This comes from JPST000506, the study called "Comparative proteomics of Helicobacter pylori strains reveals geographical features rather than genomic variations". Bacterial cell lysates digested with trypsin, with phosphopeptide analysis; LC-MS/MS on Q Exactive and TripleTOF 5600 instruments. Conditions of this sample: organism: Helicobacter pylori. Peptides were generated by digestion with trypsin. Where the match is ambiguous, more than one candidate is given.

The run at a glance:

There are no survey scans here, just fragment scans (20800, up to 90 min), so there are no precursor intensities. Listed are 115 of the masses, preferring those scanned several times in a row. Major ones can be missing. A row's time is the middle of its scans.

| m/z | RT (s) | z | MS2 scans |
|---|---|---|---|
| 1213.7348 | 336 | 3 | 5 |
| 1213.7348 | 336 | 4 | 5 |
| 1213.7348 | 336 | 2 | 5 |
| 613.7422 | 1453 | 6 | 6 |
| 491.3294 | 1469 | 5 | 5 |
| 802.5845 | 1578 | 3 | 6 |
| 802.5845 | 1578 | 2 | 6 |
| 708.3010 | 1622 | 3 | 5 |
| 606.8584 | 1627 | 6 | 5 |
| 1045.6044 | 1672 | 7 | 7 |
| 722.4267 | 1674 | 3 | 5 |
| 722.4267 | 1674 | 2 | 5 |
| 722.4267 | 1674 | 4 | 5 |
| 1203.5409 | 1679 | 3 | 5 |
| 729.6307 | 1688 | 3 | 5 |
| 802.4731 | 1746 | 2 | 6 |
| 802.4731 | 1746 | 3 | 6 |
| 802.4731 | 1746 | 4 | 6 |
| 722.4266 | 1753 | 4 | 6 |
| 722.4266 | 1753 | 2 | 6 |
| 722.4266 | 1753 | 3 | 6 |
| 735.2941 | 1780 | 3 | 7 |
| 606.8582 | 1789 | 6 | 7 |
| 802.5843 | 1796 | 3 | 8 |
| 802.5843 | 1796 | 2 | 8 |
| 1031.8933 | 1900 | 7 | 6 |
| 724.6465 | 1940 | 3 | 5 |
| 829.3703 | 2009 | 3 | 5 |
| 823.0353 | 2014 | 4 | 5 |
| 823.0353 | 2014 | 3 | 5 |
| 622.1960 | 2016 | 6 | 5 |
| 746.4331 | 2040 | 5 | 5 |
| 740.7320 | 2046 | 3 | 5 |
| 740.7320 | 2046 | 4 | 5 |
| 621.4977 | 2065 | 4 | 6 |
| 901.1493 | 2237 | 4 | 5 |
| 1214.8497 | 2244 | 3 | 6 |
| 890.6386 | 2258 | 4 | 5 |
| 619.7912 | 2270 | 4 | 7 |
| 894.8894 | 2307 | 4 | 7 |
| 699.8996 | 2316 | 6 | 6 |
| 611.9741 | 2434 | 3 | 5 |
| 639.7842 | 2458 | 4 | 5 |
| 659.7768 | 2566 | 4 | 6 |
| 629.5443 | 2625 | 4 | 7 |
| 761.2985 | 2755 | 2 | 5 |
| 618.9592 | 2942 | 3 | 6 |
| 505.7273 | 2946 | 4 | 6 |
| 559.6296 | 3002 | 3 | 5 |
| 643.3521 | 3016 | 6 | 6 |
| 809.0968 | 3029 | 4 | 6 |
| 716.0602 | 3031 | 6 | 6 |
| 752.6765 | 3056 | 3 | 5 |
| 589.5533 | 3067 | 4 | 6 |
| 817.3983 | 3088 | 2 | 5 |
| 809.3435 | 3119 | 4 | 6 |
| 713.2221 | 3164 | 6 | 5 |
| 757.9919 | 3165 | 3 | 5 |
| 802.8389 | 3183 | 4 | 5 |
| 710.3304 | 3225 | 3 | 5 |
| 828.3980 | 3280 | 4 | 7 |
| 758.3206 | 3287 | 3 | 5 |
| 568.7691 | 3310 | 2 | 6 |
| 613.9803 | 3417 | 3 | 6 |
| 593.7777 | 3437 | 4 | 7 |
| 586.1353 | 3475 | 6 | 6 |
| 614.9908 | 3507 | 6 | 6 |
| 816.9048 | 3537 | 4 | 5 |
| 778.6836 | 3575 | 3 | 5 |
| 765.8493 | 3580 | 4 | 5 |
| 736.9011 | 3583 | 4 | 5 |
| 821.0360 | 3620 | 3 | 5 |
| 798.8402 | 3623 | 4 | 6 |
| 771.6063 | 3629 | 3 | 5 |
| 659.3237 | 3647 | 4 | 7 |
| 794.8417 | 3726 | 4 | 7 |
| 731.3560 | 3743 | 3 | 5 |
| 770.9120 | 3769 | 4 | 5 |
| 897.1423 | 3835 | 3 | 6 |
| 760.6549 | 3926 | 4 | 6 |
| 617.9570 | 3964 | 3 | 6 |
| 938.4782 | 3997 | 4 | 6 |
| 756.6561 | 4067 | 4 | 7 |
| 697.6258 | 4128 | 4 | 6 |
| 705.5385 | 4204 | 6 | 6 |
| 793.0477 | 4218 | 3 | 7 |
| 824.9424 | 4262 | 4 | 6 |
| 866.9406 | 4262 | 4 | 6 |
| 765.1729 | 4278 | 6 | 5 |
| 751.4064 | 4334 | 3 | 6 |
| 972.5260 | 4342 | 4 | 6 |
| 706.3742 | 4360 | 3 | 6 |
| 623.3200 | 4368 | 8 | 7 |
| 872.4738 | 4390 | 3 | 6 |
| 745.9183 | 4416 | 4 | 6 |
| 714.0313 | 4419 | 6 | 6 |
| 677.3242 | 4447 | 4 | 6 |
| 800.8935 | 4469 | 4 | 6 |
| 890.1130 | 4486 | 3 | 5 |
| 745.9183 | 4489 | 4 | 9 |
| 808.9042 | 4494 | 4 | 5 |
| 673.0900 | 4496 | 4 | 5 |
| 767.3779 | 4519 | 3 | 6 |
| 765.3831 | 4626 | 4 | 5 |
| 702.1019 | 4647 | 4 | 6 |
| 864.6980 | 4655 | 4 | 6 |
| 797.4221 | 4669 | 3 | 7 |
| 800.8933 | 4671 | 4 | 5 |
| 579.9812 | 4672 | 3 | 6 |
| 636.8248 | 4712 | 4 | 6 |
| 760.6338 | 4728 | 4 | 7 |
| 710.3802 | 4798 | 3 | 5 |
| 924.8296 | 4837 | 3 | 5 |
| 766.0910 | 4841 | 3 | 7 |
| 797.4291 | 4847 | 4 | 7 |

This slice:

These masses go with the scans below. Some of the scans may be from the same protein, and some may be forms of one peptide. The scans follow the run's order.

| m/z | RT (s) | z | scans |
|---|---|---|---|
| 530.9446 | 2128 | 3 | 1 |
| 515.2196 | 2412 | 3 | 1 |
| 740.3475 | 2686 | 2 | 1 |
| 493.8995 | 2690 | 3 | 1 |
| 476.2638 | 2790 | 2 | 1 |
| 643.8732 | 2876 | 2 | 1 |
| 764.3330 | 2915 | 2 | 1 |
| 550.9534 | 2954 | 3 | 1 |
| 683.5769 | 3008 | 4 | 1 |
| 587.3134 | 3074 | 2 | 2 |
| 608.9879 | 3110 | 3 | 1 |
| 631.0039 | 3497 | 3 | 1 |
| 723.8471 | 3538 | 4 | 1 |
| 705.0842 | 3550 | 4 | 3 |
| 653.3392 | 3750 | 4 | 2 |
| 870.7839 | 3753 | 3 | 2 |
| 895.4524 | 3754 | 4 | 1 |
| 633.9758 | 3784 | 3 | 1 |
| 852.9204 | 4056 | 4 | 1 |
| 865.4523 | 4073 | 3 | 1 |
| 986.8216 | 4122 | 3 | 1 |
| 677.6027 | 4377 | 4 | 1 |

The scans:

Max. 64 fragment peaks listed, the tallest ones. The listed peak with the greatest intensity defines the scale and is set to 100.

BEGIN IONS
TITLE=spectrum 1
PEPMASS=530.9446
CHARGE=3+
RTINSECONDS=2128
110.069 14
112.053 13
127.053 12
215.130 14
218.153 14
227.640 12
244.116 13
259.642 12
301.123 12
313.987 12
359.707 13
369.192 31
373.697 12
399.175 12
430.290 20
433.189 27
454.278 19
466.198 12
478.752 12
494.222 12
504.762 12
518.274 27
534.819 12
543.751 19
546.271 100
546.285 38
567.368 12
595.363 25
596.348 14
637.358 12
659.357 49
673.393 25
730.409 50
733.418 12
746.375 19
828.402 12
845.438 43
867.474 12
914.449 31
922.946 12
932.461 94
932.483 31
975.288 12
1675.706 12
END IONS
ID: M(ox)REIISDGNELVAK
Estimated confidence: 0.99
Source protein: 2-oxoglutarate synthase subunit alpha (F7218_05775, A0A7K1P0Y5)
Fragment annotation:
y2: 218.153
b3-CH4SO: 369.192
b6++: 373.697
b3: 433.189
a4: 518.274
b4: 546.271
b5: 659.357
y6: 673.393
y7: 730.409
b6: 746.375
y8-NH3: 828.402
y8: 845.438
y9-H2O: 914.449
y9: 932.461

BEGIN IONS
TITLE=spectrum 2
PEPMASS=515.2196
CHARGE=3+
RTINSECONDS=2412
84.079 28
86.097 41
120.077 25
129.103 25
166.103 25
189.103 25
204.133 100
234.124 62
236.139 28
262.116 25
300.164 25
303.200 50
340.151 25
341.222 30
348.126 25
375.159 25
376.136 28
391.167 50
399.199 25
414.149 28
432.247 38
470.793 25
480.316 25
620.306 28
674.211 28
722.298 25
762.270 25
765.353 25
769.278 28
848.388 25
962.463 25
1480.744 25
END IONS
ID: NFELDC(cam)DM(ox)AEVGK
Estimated confidence: 0.99
Source protein: ATP synthase subunit alpha (atpA, P55987)
Fragment annotation:
imm L/I: 86.097
y1-H2O: 129.103
y2: 204.133
a2: 234.124
b2: 262.116
y3: 303.200
b3: 391.167
y4: 432.247
b6-NH3: 762.270
y7: 765.353

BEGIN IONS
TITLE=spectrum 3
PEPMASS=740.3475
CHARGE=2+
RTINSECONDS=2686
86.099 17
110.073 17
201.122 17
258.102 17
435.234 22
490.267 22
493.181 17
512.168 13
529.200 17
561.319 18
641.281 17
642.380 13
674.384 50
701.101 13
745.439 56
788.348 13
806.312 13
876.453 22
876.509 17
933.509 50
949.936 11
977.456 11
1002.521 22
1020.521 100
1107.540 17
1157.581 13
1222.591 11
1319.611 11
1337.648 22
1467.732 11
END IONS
ID: AADDSSGMAIADSLR
Estimated confidence: 0.90
Source protein: Flagellin B (flaB, Q9ZMV8)
Fragment annotation:
imm L/I: 86.099
y4: 490.267
b6-H2O: 529.200
y6: 674.384
y7: 745.439
b9: 806.312
y8: 876.453
y10-H2O: 1002.521
y10: 1020.521
y11: 1107.540
y12: 1222.591
y13-H2O: 1319.611

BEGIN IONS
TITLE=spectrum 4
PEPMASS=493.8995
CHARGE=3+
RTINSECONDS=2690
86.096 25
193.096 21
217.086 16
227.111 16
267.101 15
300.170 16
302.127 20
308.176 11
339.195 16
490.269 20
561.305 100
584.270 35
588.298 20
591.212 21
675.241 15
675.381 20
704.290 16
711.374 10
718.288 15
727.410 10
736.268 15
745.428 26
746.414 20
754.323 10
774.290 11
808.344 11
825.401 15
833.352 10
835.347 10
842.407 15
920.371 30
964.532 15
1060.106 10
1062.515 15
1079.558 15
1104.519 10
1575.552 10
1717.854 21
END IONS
ID: AADDSSGMAIADSLR
Estimated confidence: 0.60
Source protein: Flagellin B (flaB, Q9ZMV8), if the peptide is right
Fragment annotation:
imm L/I: 86.096
y4: 490.269
y5: 561.305
y7-H2O: 727.410
y7: 745.428

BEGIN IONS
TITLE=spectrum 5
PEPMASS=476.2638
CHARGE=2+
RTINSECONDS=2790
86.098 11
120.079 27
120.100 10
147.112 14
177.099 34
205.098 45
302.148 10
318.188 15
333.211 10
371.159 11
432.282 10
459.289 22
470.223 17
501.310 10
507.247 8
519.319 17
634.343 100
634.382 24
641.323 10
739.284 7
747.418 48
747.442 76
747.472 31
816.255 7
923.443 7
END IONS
ID: GFLDSVSVK
Estimated confidence: 0.99
Source protein: ATP synthase subunit alpha (atpA, P55987)
Fragment annotation:
imm L/I: 86.098
imm F: 120.079
y1: 147.112
a2: 177.099
b2: 205.098
y3: 333.211
y4: 432.282
y5-H2O: 501.310
y5: 519.319
y6: 634.343
y7: 747.418

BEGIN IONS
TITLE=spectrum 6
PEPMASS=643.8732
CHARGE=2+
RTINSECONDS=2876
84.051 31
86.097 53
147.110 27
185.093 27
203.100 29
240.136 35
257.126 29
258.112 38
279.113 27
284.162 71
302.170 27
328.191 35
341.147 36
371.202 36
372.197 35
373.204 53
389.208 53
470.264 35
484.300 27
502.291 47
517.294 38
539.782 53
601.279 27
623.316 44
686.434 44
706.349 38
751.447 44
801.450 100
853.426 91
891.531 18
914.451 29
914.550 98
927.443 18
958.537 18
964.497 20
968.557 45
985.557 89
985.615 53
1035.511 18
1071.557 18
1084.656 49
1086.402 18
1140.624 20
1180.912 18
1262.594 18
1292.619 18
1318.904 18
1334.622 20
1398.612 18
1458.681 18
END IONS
ID: TTVAIDAIINQK
Estimated confidence: 0.99
Source protein: ATP synthase subunit alpha (atpA, P55987)
Fragment annotation:
imm L/I: 86.097
y1: 147.110
b2-H2O: 185.093
b2: 203.100
b3-H2O: 284.162
b3: 302.170
y3-H2O: 371.202
b4: 373.204
y3: 389.208
y4: 502.291
y7: 801.450
y9-NH3: 968.557
y9: 985.557
y10: 1084.656
b11: 1140.624

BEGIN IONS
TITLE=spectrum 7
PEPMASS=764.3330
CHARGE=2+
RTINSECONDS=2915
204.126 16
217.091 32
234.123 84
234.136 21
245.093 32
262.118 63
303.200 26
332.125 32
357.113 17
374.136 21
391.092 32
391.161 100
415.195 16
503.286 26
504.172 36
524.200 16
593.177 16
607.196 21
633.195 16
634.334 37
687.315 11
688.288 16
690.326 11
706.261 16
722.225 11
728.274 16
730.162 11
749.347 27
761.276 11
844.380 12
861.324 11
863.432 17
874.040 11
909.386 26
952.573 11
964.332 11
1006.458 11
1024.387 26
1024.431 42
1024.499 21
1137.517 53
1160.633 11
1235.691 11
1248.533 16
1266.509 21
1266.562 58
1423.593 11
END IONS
Compared with scan 2, the neutral mass is about 15.99 Da lighter. Shared peaks include scan 2's b2, b3 and y3.
ID: NFELDC(cam)DMAEVGK
Estimated confidence: 0.99
Source protein: ATP synthase subunit alpha (atpA, P55987)
Fragment annotation:
a2: 234.123
b2-NH3: 245.093
b2: 262.118
y3: 303.200
int MAE: 332.125
b3-NH3: 374.136
int DC(cam)D: 391.092
b3: 391.161
y5: 503.286
int LDC(cam)D: 504.172
y6: 634.334
y7: 749.347
y8: 909.386
y9: 1024.387
y11-H2O: 1248.533
y11: 1266.509

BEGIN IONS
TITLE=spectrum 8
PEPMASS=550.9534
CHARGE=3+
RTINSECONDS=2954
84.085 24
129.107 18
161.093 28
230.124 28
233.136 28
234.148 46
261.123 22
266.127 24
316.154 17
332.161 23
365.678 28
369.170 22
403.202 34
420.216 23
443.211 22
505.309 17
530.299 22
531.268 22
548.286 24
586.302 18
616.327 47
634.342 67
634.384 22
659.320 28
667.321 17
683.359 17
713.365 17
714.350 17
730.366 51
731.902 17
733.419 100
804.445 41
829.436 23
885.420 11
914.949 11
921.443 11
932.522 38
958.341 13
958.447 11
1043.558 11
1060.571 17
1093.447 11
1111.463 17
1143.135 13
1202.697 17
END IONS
ID: STPYAAQQAVESALSK
Estimated confidence: 0.90
Source protein: Small ribosomal subunit protein uS11 (rpsK, Q9ZJT3)
Fragment annotation:
a2: 161.093
y2: 234.148
int VES: 316.154
int PYA: 332.161
int PYAA: 403.202
y5: 505.309
y6-H2O: 616.327
y6: 634.342
int PYAAQQ: 659.320
y13++: 683.359
y7: 733.419
y8: 804.445
y9: 932.522
y10-NH3: 1043.558
y10: 1060.571

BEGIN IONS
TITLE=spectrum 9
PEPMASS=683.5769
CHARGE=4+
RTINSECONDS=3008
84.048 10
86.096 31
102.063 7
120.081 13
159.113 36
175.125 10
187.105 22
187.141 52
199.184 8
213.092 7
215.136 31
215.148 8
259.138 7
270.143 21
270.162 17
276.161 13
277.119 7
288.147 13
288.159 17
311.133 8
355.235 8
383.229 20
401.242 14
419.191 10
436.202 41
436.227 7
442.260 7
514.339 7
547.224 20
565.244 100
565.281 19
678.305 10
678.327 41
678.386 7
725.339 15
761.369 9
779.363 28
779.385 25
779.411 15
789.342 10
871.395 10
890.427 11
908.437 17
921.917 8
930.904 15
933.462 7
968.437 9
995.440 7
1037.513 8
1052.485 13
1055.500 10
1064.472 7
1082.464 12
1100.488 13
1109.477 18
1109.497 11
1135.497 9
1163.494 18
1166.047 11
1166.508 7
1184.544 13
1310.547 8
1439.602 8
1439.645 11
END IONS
ID: SVTLINNENNERYEFETIEC(cam)TR
Estimated confidence: 0.99
Source protein: a variant or close relative of Citrate synthase (gltA, Q9ZN37)
Fragment annotation:
imm L/I: 86.096
imm F: 120.081
a2: 159.113
b2: 187.105
y2-NH3: 259.138
b3-H2O: 270.143
int EF: 277.119
b3: 288.159
b4-H2O: 383.229
b4: 401.242
y3: 436.202
y4-H2O: 547.224
y4: 565.244
y5: 678.327
y6-H2O: 761.369
y6: 779.363
y7: 908.437
y14-H2O++: 921.917
y14++: 930.904
b16-NH3++: 968.437
y15++: 995.440
y8: 1055.500
y17-H2O++: 1100.488
y17++: 1109.477
y18++: 1166.047
y9-H2O: 1166.508
y9: 1184.544

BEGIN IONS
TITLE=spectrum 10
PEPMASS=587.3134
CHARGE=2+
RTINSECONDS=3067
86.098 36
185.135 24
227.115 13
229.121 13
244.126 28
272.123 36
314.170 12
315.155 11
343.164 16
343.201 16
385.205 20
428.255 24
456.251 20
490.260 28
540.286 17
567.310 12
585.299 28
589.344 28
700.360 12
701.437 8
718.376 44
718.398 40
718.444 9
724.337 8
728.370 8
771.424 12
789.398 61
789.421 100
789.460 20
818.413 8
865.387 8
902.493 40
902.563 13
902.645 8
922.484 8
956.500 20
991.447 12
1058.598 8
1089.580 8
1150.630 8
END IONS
ID: VENLSAENVAK
Estimated confidence: 0.30
Source protein: Glycosyltransferase family 8 protein (F7209_01415, A0ABD6HHA5), if the peptide is right
Fragment annotation:
imm L/I: 86.098
b2: 229.121
b3: 343.164
b4: 456.251
y7-H2O: 700.360
y7: 718.376

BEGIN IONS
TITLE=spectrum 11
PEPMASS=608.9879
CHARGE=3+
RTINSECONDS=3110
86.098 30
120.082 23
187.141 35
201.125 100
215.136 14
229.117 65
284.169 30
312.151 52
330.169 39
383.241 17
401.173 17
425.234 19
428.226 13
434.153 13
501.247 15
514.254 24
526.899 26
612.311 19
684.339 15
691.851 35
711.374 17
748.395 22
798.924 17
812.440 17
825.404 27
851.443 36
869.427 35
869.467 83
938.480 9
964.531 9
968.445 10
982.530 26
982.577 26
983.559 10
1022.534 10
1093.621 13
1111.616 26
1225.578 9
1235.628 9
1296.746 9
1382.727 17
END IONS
ID: DLTIN(deam)GVEIGTVNDVHK
Estimated confidence: 0.90
Source protein: a variant or close relative of Flagellin B (flaB, Q9ZMV8)
Fragment annotation:
imm L/I: 86.098
a2: 201.125
b2: 229.117
y2: 284.169
b3-H2O: 312.151
b3: 330.169
y3: 383.241
b4-H2O: 425.234
y5: 612.311
y13++: 691.851
y6: 711.374
y14++: 748.395
y15++: 798.924
y7: 812.440
b8-H2O: 825.404
y8-H2O: 851.443
b9-H2O: 938.480
y9-H2O: 964.531
y9: 982.530

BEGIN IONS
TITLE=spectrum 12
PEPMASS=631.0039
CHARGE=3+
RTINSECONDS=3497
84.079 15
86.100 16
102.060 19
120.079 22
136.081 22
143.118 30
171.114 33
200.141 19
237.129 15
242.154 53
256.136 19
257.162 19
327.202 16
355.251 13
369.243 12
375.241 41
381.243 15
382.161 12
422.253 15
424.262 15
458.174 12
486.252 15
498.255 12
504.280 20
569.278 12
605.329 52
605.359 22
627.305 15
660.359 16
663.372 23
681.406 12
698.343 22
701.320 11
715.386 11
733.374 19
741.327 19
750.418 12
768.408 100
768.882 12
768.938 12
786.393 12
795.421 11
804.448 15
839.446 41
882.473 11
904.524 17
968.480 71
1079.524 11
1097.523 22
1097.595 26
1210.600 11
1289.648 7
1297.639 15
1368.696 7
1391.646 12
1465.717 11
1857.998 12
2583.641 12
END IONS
ID: AVALAPASLEEAYTETVR
Estimated confidence: 0.99
Source protein: 2-oxoglutarate synthase subunit alpha (F7218_05775, A0A7K1P0Y5)
Fragment annotation:
a2: 143.118
b2: 171.114
b3: 242.154
y2-NH3: 257.162
y3: 375.241
y4: 504.280
y5: 605.329
int PASLEE: 627.305
b8-H2O: 663.372
b8: 681.406
y13++: 733.374
y6: 768.408
y14++: 768.882
y7: 839.446
y8: 968.480
y9-H2O: 1079.524
y9: 1097.523
y10: 1210.600
y11: 1297.639
y12: 1368.696
y13: 1465.717

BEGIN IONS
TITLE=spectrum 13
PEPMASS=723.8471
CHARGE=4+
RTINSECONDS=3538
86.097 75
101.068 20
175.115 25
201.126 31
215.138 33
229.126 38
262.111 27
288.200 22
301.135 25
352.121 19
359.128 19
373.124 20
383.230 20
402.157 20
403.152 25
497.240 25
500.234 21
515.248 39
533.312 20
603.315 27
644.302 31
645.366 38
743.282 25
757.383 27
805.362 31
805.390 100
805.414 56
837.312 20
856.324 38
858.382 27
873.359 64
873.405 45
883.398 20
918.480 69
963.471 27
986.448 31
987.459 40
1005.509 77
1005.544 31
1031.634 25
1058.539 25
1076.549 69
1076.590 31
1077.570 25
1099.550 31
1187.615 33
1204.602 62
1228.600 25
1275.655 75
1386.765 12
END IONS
ID: ITDNAENDILEC(cam)TQAQASLC(cam)EEVIR
Estimated confidence: 0.99
Source protein: Lipid A biosynthesis lauroyl acyltransferase (HGK51_01440, A0ABD7CBL6)
Fragment annotation:
imm L/I: 86.097
int SL: 201.126
b2: 215.138
y2: 288.200
b5-H2O: 497.240
b5: 515.248
b6: 644.302
y5: 645.366
y6: 805.390
b8-NH3: 856.324
b8: 873.359
y7: 918.480
b9: 986.448
y8: 1005.509
y9-H2O: 1058.539
y9: 1076.549
b10: 1099.550
y10: 1204.602
b11: 1228.600
y11: 1275.655

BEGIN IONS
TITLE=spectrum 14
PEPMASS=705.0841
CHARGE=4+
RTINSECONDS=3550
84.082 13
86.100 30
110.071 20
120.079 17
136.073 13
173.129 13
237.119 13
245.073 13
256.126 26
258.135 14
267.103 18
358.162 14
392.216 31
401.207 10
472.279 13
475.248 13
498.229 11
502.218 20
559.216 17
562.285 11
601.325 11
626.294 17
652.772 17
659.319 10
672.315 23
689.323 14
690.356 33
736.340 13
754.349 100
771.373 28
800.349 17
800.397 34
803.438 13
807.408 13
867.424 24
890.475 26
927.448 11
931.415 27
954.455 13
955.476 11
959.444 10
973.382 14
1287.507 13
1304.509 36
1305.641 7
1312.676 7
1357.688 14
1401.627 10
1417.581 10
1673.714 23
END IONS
ID: C(cam)GGHFIQMEDEISGISVSLGASM(ox)SGTK at M+3
Estimated confidence: 0.90
Source protein: 2-oxoglutarate synthase subunit alpha (F7218_05775, A0A7K1P0Y5)
Fragment annotation:
imm K-NH3: 84.082
imm H: 110.071
imm F: 120.079
int DEI: 358.162
y4: 392.216
b5: 559.216
y6-CH4SO: 562.285
y6: 626.294
y15-H2O++: 690.356
y8-H2O: 736.340
y8: 754.349
b7: 800.349
y9: 867.424
y10: 954.455
b11: 1304.509
b12: 1417.581

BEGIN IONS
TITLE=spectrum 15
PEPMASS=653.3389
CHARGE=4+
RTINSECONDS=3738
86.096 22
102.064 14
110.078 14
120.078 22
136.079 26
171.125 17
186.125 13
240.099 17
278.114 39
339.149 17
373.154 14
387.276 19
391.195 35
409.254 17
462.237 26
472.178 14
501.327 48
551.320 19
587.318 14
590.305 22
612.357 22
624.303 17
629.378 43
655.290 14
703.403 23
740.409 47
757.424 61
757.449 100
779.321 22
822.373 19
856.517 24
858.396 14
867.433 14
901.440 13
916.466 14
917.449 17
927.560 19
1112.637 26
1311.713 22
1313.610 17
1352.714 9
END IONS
ID: YNILAQSGSFAM(ox)AQANAVQQNVLR
Estimated confidence: 0.90
Source protein: Flagellin B (flaB, Q9ZMV8)
Fragment annotation:
imm L/I: 86.096
imm F: 120.078
imm Y: 136.079
b2: 278.114
y3: 387.276
b3: 391.195
y5-NH3: 612.357
y5: 629.378
y6-NH3: 740.409
y6: 757.424
y7: 856.517
b9-H2O: 916.466
b9-NH3: 917.449
y10: 1112.637
y12: 1311.713

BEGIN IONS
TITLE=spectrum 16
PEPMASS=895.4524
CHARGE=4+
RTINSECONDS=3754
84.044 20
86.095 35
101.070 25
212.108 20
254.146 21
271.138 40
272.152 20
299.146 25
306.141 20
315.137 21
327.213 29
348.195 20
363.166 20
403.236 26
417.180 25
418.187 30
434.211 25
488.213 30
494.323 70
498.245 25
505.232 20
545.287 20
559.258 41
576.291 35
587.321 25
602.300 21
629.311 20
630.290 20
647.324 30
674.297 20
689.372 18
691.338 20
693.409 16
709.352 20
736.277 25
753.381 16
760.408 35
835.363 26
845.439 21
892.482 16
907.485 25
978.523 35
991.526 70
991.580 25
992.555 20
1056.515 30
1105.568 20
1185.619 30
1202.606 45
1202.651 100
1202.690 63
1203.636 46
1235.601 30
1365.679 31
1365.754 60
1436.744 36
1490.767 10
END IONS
ID: AAQYAAAIFAIGTC(cam)SSFGGVQAAYPNPSNAQPLHK
Estimated confidence: 0.90
Source protein: Hydrogenase 1 small subunit (HGK51_03100, A0ABD7CBW3)
Fragment annotation:
imm L/I: 86.095
b3: 271.138
int AQY: 363.166
int AAIF: 403.236
b4-NH3: 417.180
b4: 434.211
b5-NH3: 488.213
b5: 505.232
b6-NH3: 559.258
b6: 576.291
b7-H2O: 629.311
b7-NH3: 630.290
b7: 647.324
y6: 693.409
b8: 760.408
b9: 907.485
b10: 978.523
y9: 991.526
y10: 1105.568
y11-NH3: 1185.619
y11: 1202.606
y24-H2O++: 1235.601
y12: 1365.679
y13: 1436.744
y14-NH3: 1490.767

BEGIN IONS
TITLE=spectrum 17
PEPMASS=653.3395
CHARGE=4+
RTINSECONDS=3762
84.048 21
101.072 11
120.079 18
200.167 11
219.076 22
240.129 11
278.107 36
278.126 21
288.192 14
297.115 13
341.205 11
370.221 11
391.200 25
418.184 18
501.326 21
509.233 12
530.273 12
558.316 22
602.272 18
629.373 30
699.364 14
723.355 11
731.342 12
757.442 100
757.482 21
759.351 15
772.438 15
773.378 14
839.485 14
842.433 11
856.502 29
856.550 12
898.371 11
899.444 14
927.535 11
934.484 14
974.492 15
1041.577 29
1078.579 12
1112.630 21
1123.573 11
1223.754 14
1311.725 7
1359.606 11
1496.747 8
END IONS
The same precursor as scan 15 and at about the same time. The peaks in common include scan 15's b3, y5, y7, y10 and y12.
ID: YNILAQSGSFAM(ox)AQANAVQQNVLR
Estimated confidence: 0.90
Source protein: Flagellin B (flaB, Q9ZMV8)
Fragment annotation:
imm Q: 101.072
imm F: 120.079
b3: 391.200
y5: 629.373
y6: 757.442
b7-NH3: 773.378
y7-NH3: 839.485
y7: 856.502
y8: 927.535
y9: 1041.577
y10: 1112.630
y12: 1311.725

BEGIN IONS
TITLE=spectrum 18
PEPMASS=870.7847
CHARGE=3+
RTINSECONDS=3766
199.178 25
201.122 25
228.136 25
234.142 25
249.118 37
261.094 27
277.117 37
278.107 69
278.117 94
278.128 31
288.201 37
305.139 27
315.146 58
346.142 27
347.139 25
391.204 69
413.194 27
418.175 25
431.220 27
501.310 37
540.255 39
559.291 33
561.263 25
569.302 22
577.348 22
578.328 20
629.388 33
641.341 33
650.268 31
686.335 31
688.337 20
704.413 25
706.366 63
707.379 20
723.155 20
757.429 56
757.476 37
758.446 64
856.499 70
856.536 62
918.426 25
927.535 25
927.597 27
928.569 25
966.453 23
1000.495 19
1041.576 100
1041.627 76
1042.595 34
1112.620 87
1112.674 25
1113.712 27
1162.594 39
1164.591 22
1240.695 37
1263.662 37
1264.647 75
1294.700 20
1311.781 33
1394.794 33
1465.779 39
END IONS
Same neutral mass as scan 17, in a different charge state and at about the same time. The peaks in common include scan 17's b3, y6, y7, y8, y9 and y10.
ID: YNILAQSGSFAM(ox)AQANAVQQNVLR
Estimated confidence: 0.90
Source protein: Flagellin B (flaB, Q9ZMV8)
Fragment annotation:
b2: 278.117
y2: 288.201
int M(ox)AQ: 347.139
b3: 391.204
int AM(ox)AQ: 418.175
y4: 501.310
y6: 757.429
y7: 856.499
y8: 927.535
y9: 1041.576
y10: 1112.620
y11: 1240.695
y12-NH3: 1294.700
y14-CH4SO: 1465.779

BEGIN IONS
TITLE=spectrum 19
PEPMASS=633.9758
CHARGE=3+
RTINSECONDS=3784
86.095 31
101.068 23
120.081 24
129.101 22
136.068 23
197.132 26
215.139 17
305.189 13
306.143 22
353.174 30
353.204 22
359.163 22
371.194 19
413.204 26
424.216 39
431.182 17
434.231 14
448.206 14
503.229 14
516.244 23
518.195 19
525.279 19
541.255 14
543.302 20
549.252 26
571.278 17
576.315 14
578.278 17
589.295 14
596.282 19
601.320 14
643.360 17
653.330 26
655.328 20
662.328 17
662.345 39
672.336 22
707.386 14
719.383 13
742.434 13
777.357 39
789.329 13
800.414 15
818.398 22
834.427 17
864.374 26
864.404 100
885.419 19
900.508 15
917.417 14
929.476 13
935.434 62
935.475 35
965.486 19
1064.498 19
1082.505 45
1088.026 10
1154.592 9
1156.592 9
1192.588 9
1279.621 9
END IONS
ID: ELQAFTQFASDLDEASK
Estimated confidence: 0.99
Source protein: ATP synthase subunit alpha (atpA, P55987)
Fragment annotation:
imm L/I: 86.095
imm F: 120.081
y1-H2O: 129.101
a2: 215.139
int FAS: 306.143
b3: 371.194
b4-H2O: 424.216
int SDLD: 431.182
y4: 434.231
y5: 549.252
b5-H2O: 571.278
b5: 589.295
y6: 662.328
b6-H2O: 672.336
y7: 777.357
b7: 818.398
y8: 864.404
y9-H2O: 917.417
y9: 935.434
b8: 965.486
y10-H2O: 1064.498
y10: 1082.505

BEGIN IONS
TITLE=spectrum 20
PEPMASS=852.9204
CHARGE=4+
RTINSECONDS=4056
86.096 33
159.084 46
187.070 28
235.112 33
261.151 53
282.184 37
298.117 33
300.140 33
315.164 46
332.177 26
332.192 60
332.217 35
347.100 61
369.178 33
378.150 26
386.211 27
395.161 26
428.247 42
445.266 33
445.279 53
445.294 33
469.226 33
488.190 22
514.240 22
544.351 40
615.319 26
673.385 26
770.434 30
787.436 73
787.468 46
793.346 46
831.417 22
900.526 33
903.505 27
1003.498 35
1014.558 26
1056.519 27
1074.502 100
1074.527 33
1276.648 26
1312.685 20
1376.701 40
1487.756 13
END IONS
ID: GELC(cam)GEFPLAIWQTGSGTQTNM(ox)NLNEVIANK
Estimated confidence: 0.90
Source protein: Fumarate hydratase class II (fumC, O25883)
Fragment annotation:
imm L/I: 86.096
b2: 187.070
y2: 261.151
int PLA: 282.184
y3-NH3: 315.164
y3: 332.192
y4-NH3: 428.247
y4: 445.279
y5: 544.351
y6: 673.385
y7: 787.436
y8: 900.526
y9: 1014.558
b10: 1074.502
y12-CH4SO: 1312.685
y12: 1376.701

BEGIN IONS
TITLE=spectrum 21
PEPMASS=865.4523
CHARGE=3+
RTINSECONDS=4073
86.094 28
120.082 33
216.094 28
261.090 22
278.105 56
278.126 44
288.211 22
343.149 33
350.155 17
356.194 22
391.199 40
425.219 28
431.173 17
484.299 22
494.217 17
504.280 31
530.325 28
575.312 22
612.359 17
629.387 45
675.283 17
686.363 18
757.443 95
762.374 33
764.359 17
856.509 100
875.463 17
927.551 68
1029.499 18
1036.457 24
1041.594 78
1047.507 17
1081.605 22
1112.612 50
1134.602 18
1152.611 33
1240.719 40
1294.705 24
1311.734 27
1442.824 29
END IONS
Relative to scan 15, this peptide measures about 15.99 Da lighter. Recurring here: scan 15's b3, y5, y7, y10 and y12.
ID: YNILAQSGSFAMAQANAVQQNVLR
Estimated confidence: 0.90
Source protein: Flagellin B (flaB, Q9ZMV8)
Fragment annotation:
imm L/I: 86.094
imm F: 120.082
b2-NH3: 261.090
y2: 288.211
int FAM: 350.155
int VQQ: 356.194
b3: 391.199
y4-NH3: 484.299
b4: 504.280
b5: 575.312
y5-NH3: 612.359
y5: 629.387
b6-NH3: 686.363
y6: 757.443
y7: 856.509
y8: 927.551
y9: 1041.594
y10: 1112.612
y12-NH3: 1294.705
y12: 1311.734

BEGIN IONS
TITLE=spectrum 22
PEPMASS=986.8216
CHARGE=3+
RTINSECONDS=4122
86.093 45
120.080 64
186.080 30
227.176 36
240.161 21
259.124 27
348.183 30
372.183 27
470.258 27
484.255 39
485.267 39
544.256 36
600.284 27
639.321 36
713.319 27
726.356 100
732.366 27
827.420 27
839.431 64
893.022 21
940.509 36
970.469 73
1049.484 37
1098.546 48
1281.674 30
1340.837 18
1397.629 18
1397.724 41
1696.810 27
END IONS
ID: LLEELDNIANTTSFNGQQMLSGSFSNK
Estimated confidence: 0.90
Source protein: Flagellin B (flaB, Q9ZMV8)
Fragment annotation:
imm F: 120.080
b2: 227.176
y3: 348.183
b4: 485.267
y6: 639.321
y7: 726.356
b7: 827.420
y8: 839.431
b8: 940.509
y9: 970.469
y10: 1098.546
y13: 1397.629

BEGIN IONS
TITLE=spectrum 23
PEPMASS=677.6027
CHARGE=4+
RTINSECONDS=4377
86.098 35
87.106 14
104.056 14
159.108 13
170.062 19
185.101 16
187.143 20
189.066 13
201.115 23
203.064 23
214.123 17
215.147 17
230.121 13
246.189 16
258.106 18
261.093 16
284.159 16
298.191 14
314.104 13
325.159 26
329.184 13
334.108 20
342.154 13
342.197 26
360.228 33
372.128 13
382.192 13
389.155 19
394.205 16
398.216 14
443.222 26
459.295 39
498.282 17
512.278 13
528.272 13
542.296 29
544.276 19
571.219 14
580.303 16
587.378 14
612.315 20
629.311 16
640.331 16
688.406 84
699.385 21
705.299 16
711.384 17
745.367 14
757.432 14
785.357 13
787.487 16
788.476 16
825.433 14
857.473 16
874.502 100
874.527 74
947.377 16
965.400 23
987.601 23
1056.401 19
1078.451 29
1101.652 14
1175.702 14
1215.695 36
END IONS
ID: SDMGSVQMELVTTINNISVTQVNVK
Estimated confidence: 0.90
Source protein: Flagellin B (flaB, Q9ZMV8)
Fragment annotation:
imm L/I: 86.098
b2: 203.064
int TIN: 329.184
b3: 334.108
y3: 360.228
y4: 459.295
y6: 688.406
b7: 705.299
y8-NH3: 857.473
y8: 874.502
b9-H2O: 947.377
y9: 987.601
b10: 1078.451

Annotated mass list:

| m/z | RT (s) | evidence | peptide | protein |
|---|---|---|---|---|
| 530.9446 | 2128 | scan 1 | M(ox)REIISDGNELVAK | 2-oxoglutarate synthase subunit alpha (A0A7K1P0Y5) |
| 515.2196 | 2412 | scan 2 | NFELDC(cam)DM(ox)AEVGK | atpA |
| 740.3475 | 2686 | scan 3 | AADDSSGMAIADSLR | flaB |
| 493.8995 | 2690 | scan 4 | AADDSSGMAIADSLR (uncertain) | flaB, if the peptide is right |
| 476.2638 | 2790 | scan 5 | GFLDSVSVK | atpA |
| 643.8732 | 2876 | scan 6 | TTVAIDAIINQK | atpA |
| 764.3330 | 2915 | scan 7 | NFELDC(cam)DMAEVGK | atpA |
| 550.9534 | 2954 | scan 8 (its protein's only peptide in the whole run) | STPYAAQQAVESALSK | rpsK (rests on one peptide) |
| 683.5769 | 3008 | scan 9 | SVTLINNENNERYEFETIEC(cam)TR | a variant or close relative of gltA |
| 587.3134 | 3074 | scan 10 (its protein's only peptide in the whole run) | VENLSAENVAK (only a guess) | Glycosyltransferase family 8 protein (A0ABD6HHA5), if the peptide is right (rests on one peptide) |
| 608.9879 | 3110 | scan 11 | DLTIN(deam)GVEIGTVNDVHK | a variant or close relative of flaB |
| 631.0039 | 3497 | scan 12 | AVALAPASLEEAYTETVR | 2-oxoglutarate synthase subunit alpha (A0A7K1P0Y5) |
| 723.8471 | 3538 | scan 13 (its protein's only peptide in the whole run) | ITDNAENDILEC(cam)TQAQASLC(cam)EEVIR | Lipid A biosynthesis lauroyl acyltransferase (A0ABD7CBL6) (rests on one peptide) |
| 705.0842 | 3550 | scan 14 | C(cam)GGHFIQMEDEISGISVSLGASM(ox)SGTK at M+3 | 2-oxoglutarate synthase subunit alpha (A0A7K1P0Y5) |
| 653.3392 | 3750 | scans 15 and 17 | YNILAQSGSFAM(ox)AQANAVQQNVLR | flaB |
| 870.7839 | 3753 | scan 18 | YNILAQSGSFAM(ox)AQANAVQQNVLR | flaB |
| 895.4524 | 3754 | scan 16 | AAQYAAAIFAIGTC(cam)SSFGGVQAAYPNPSNAQPLHK | Hydrogenase 1 small subunit (A0ABD7CBW3) |
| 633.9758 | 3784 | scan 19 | ELQAFTQFASDLDEASK | atpA |
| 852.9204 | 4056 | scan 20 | GELC(cam)GEFPLAIWQTGSGTQTNM(ox)NLNEVIANK | fumC |
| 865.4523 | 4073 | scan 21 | YNILAQSGSFAMAQANAVQQNVLR | flaB |
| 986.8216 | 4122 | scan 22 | LLEELDNIANTTSFNGQQMLSGSFSNK | flaB |
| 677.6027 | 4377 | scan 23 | SDMGSVQMELVTTINNISVTQVNVK | flaB |

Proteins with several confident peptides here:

- Scans 1, 12 and 14: 3 peptides of 2-oxoglutarate synthase subunit alpha (F7218_05775, A0A7K1P0Y5). These scans cover residues 1-14, 46-72 and 135-152 of its 375 residues.
- Scans 2, 5, 6, 7 and 19: 4 peptides of ATP synthase subunit alpha (atpA, P55987). These scans cover residues 19-31, 177-188, 392-408 and 444-452 of its 503 residues.
- Scans 3, 11, 15, 17, 18, 21, 22 and 23: 5 peptides of Flagellin B (flaB, Q9ZMV8) or of its close relatives. Scan 4 may belong here too.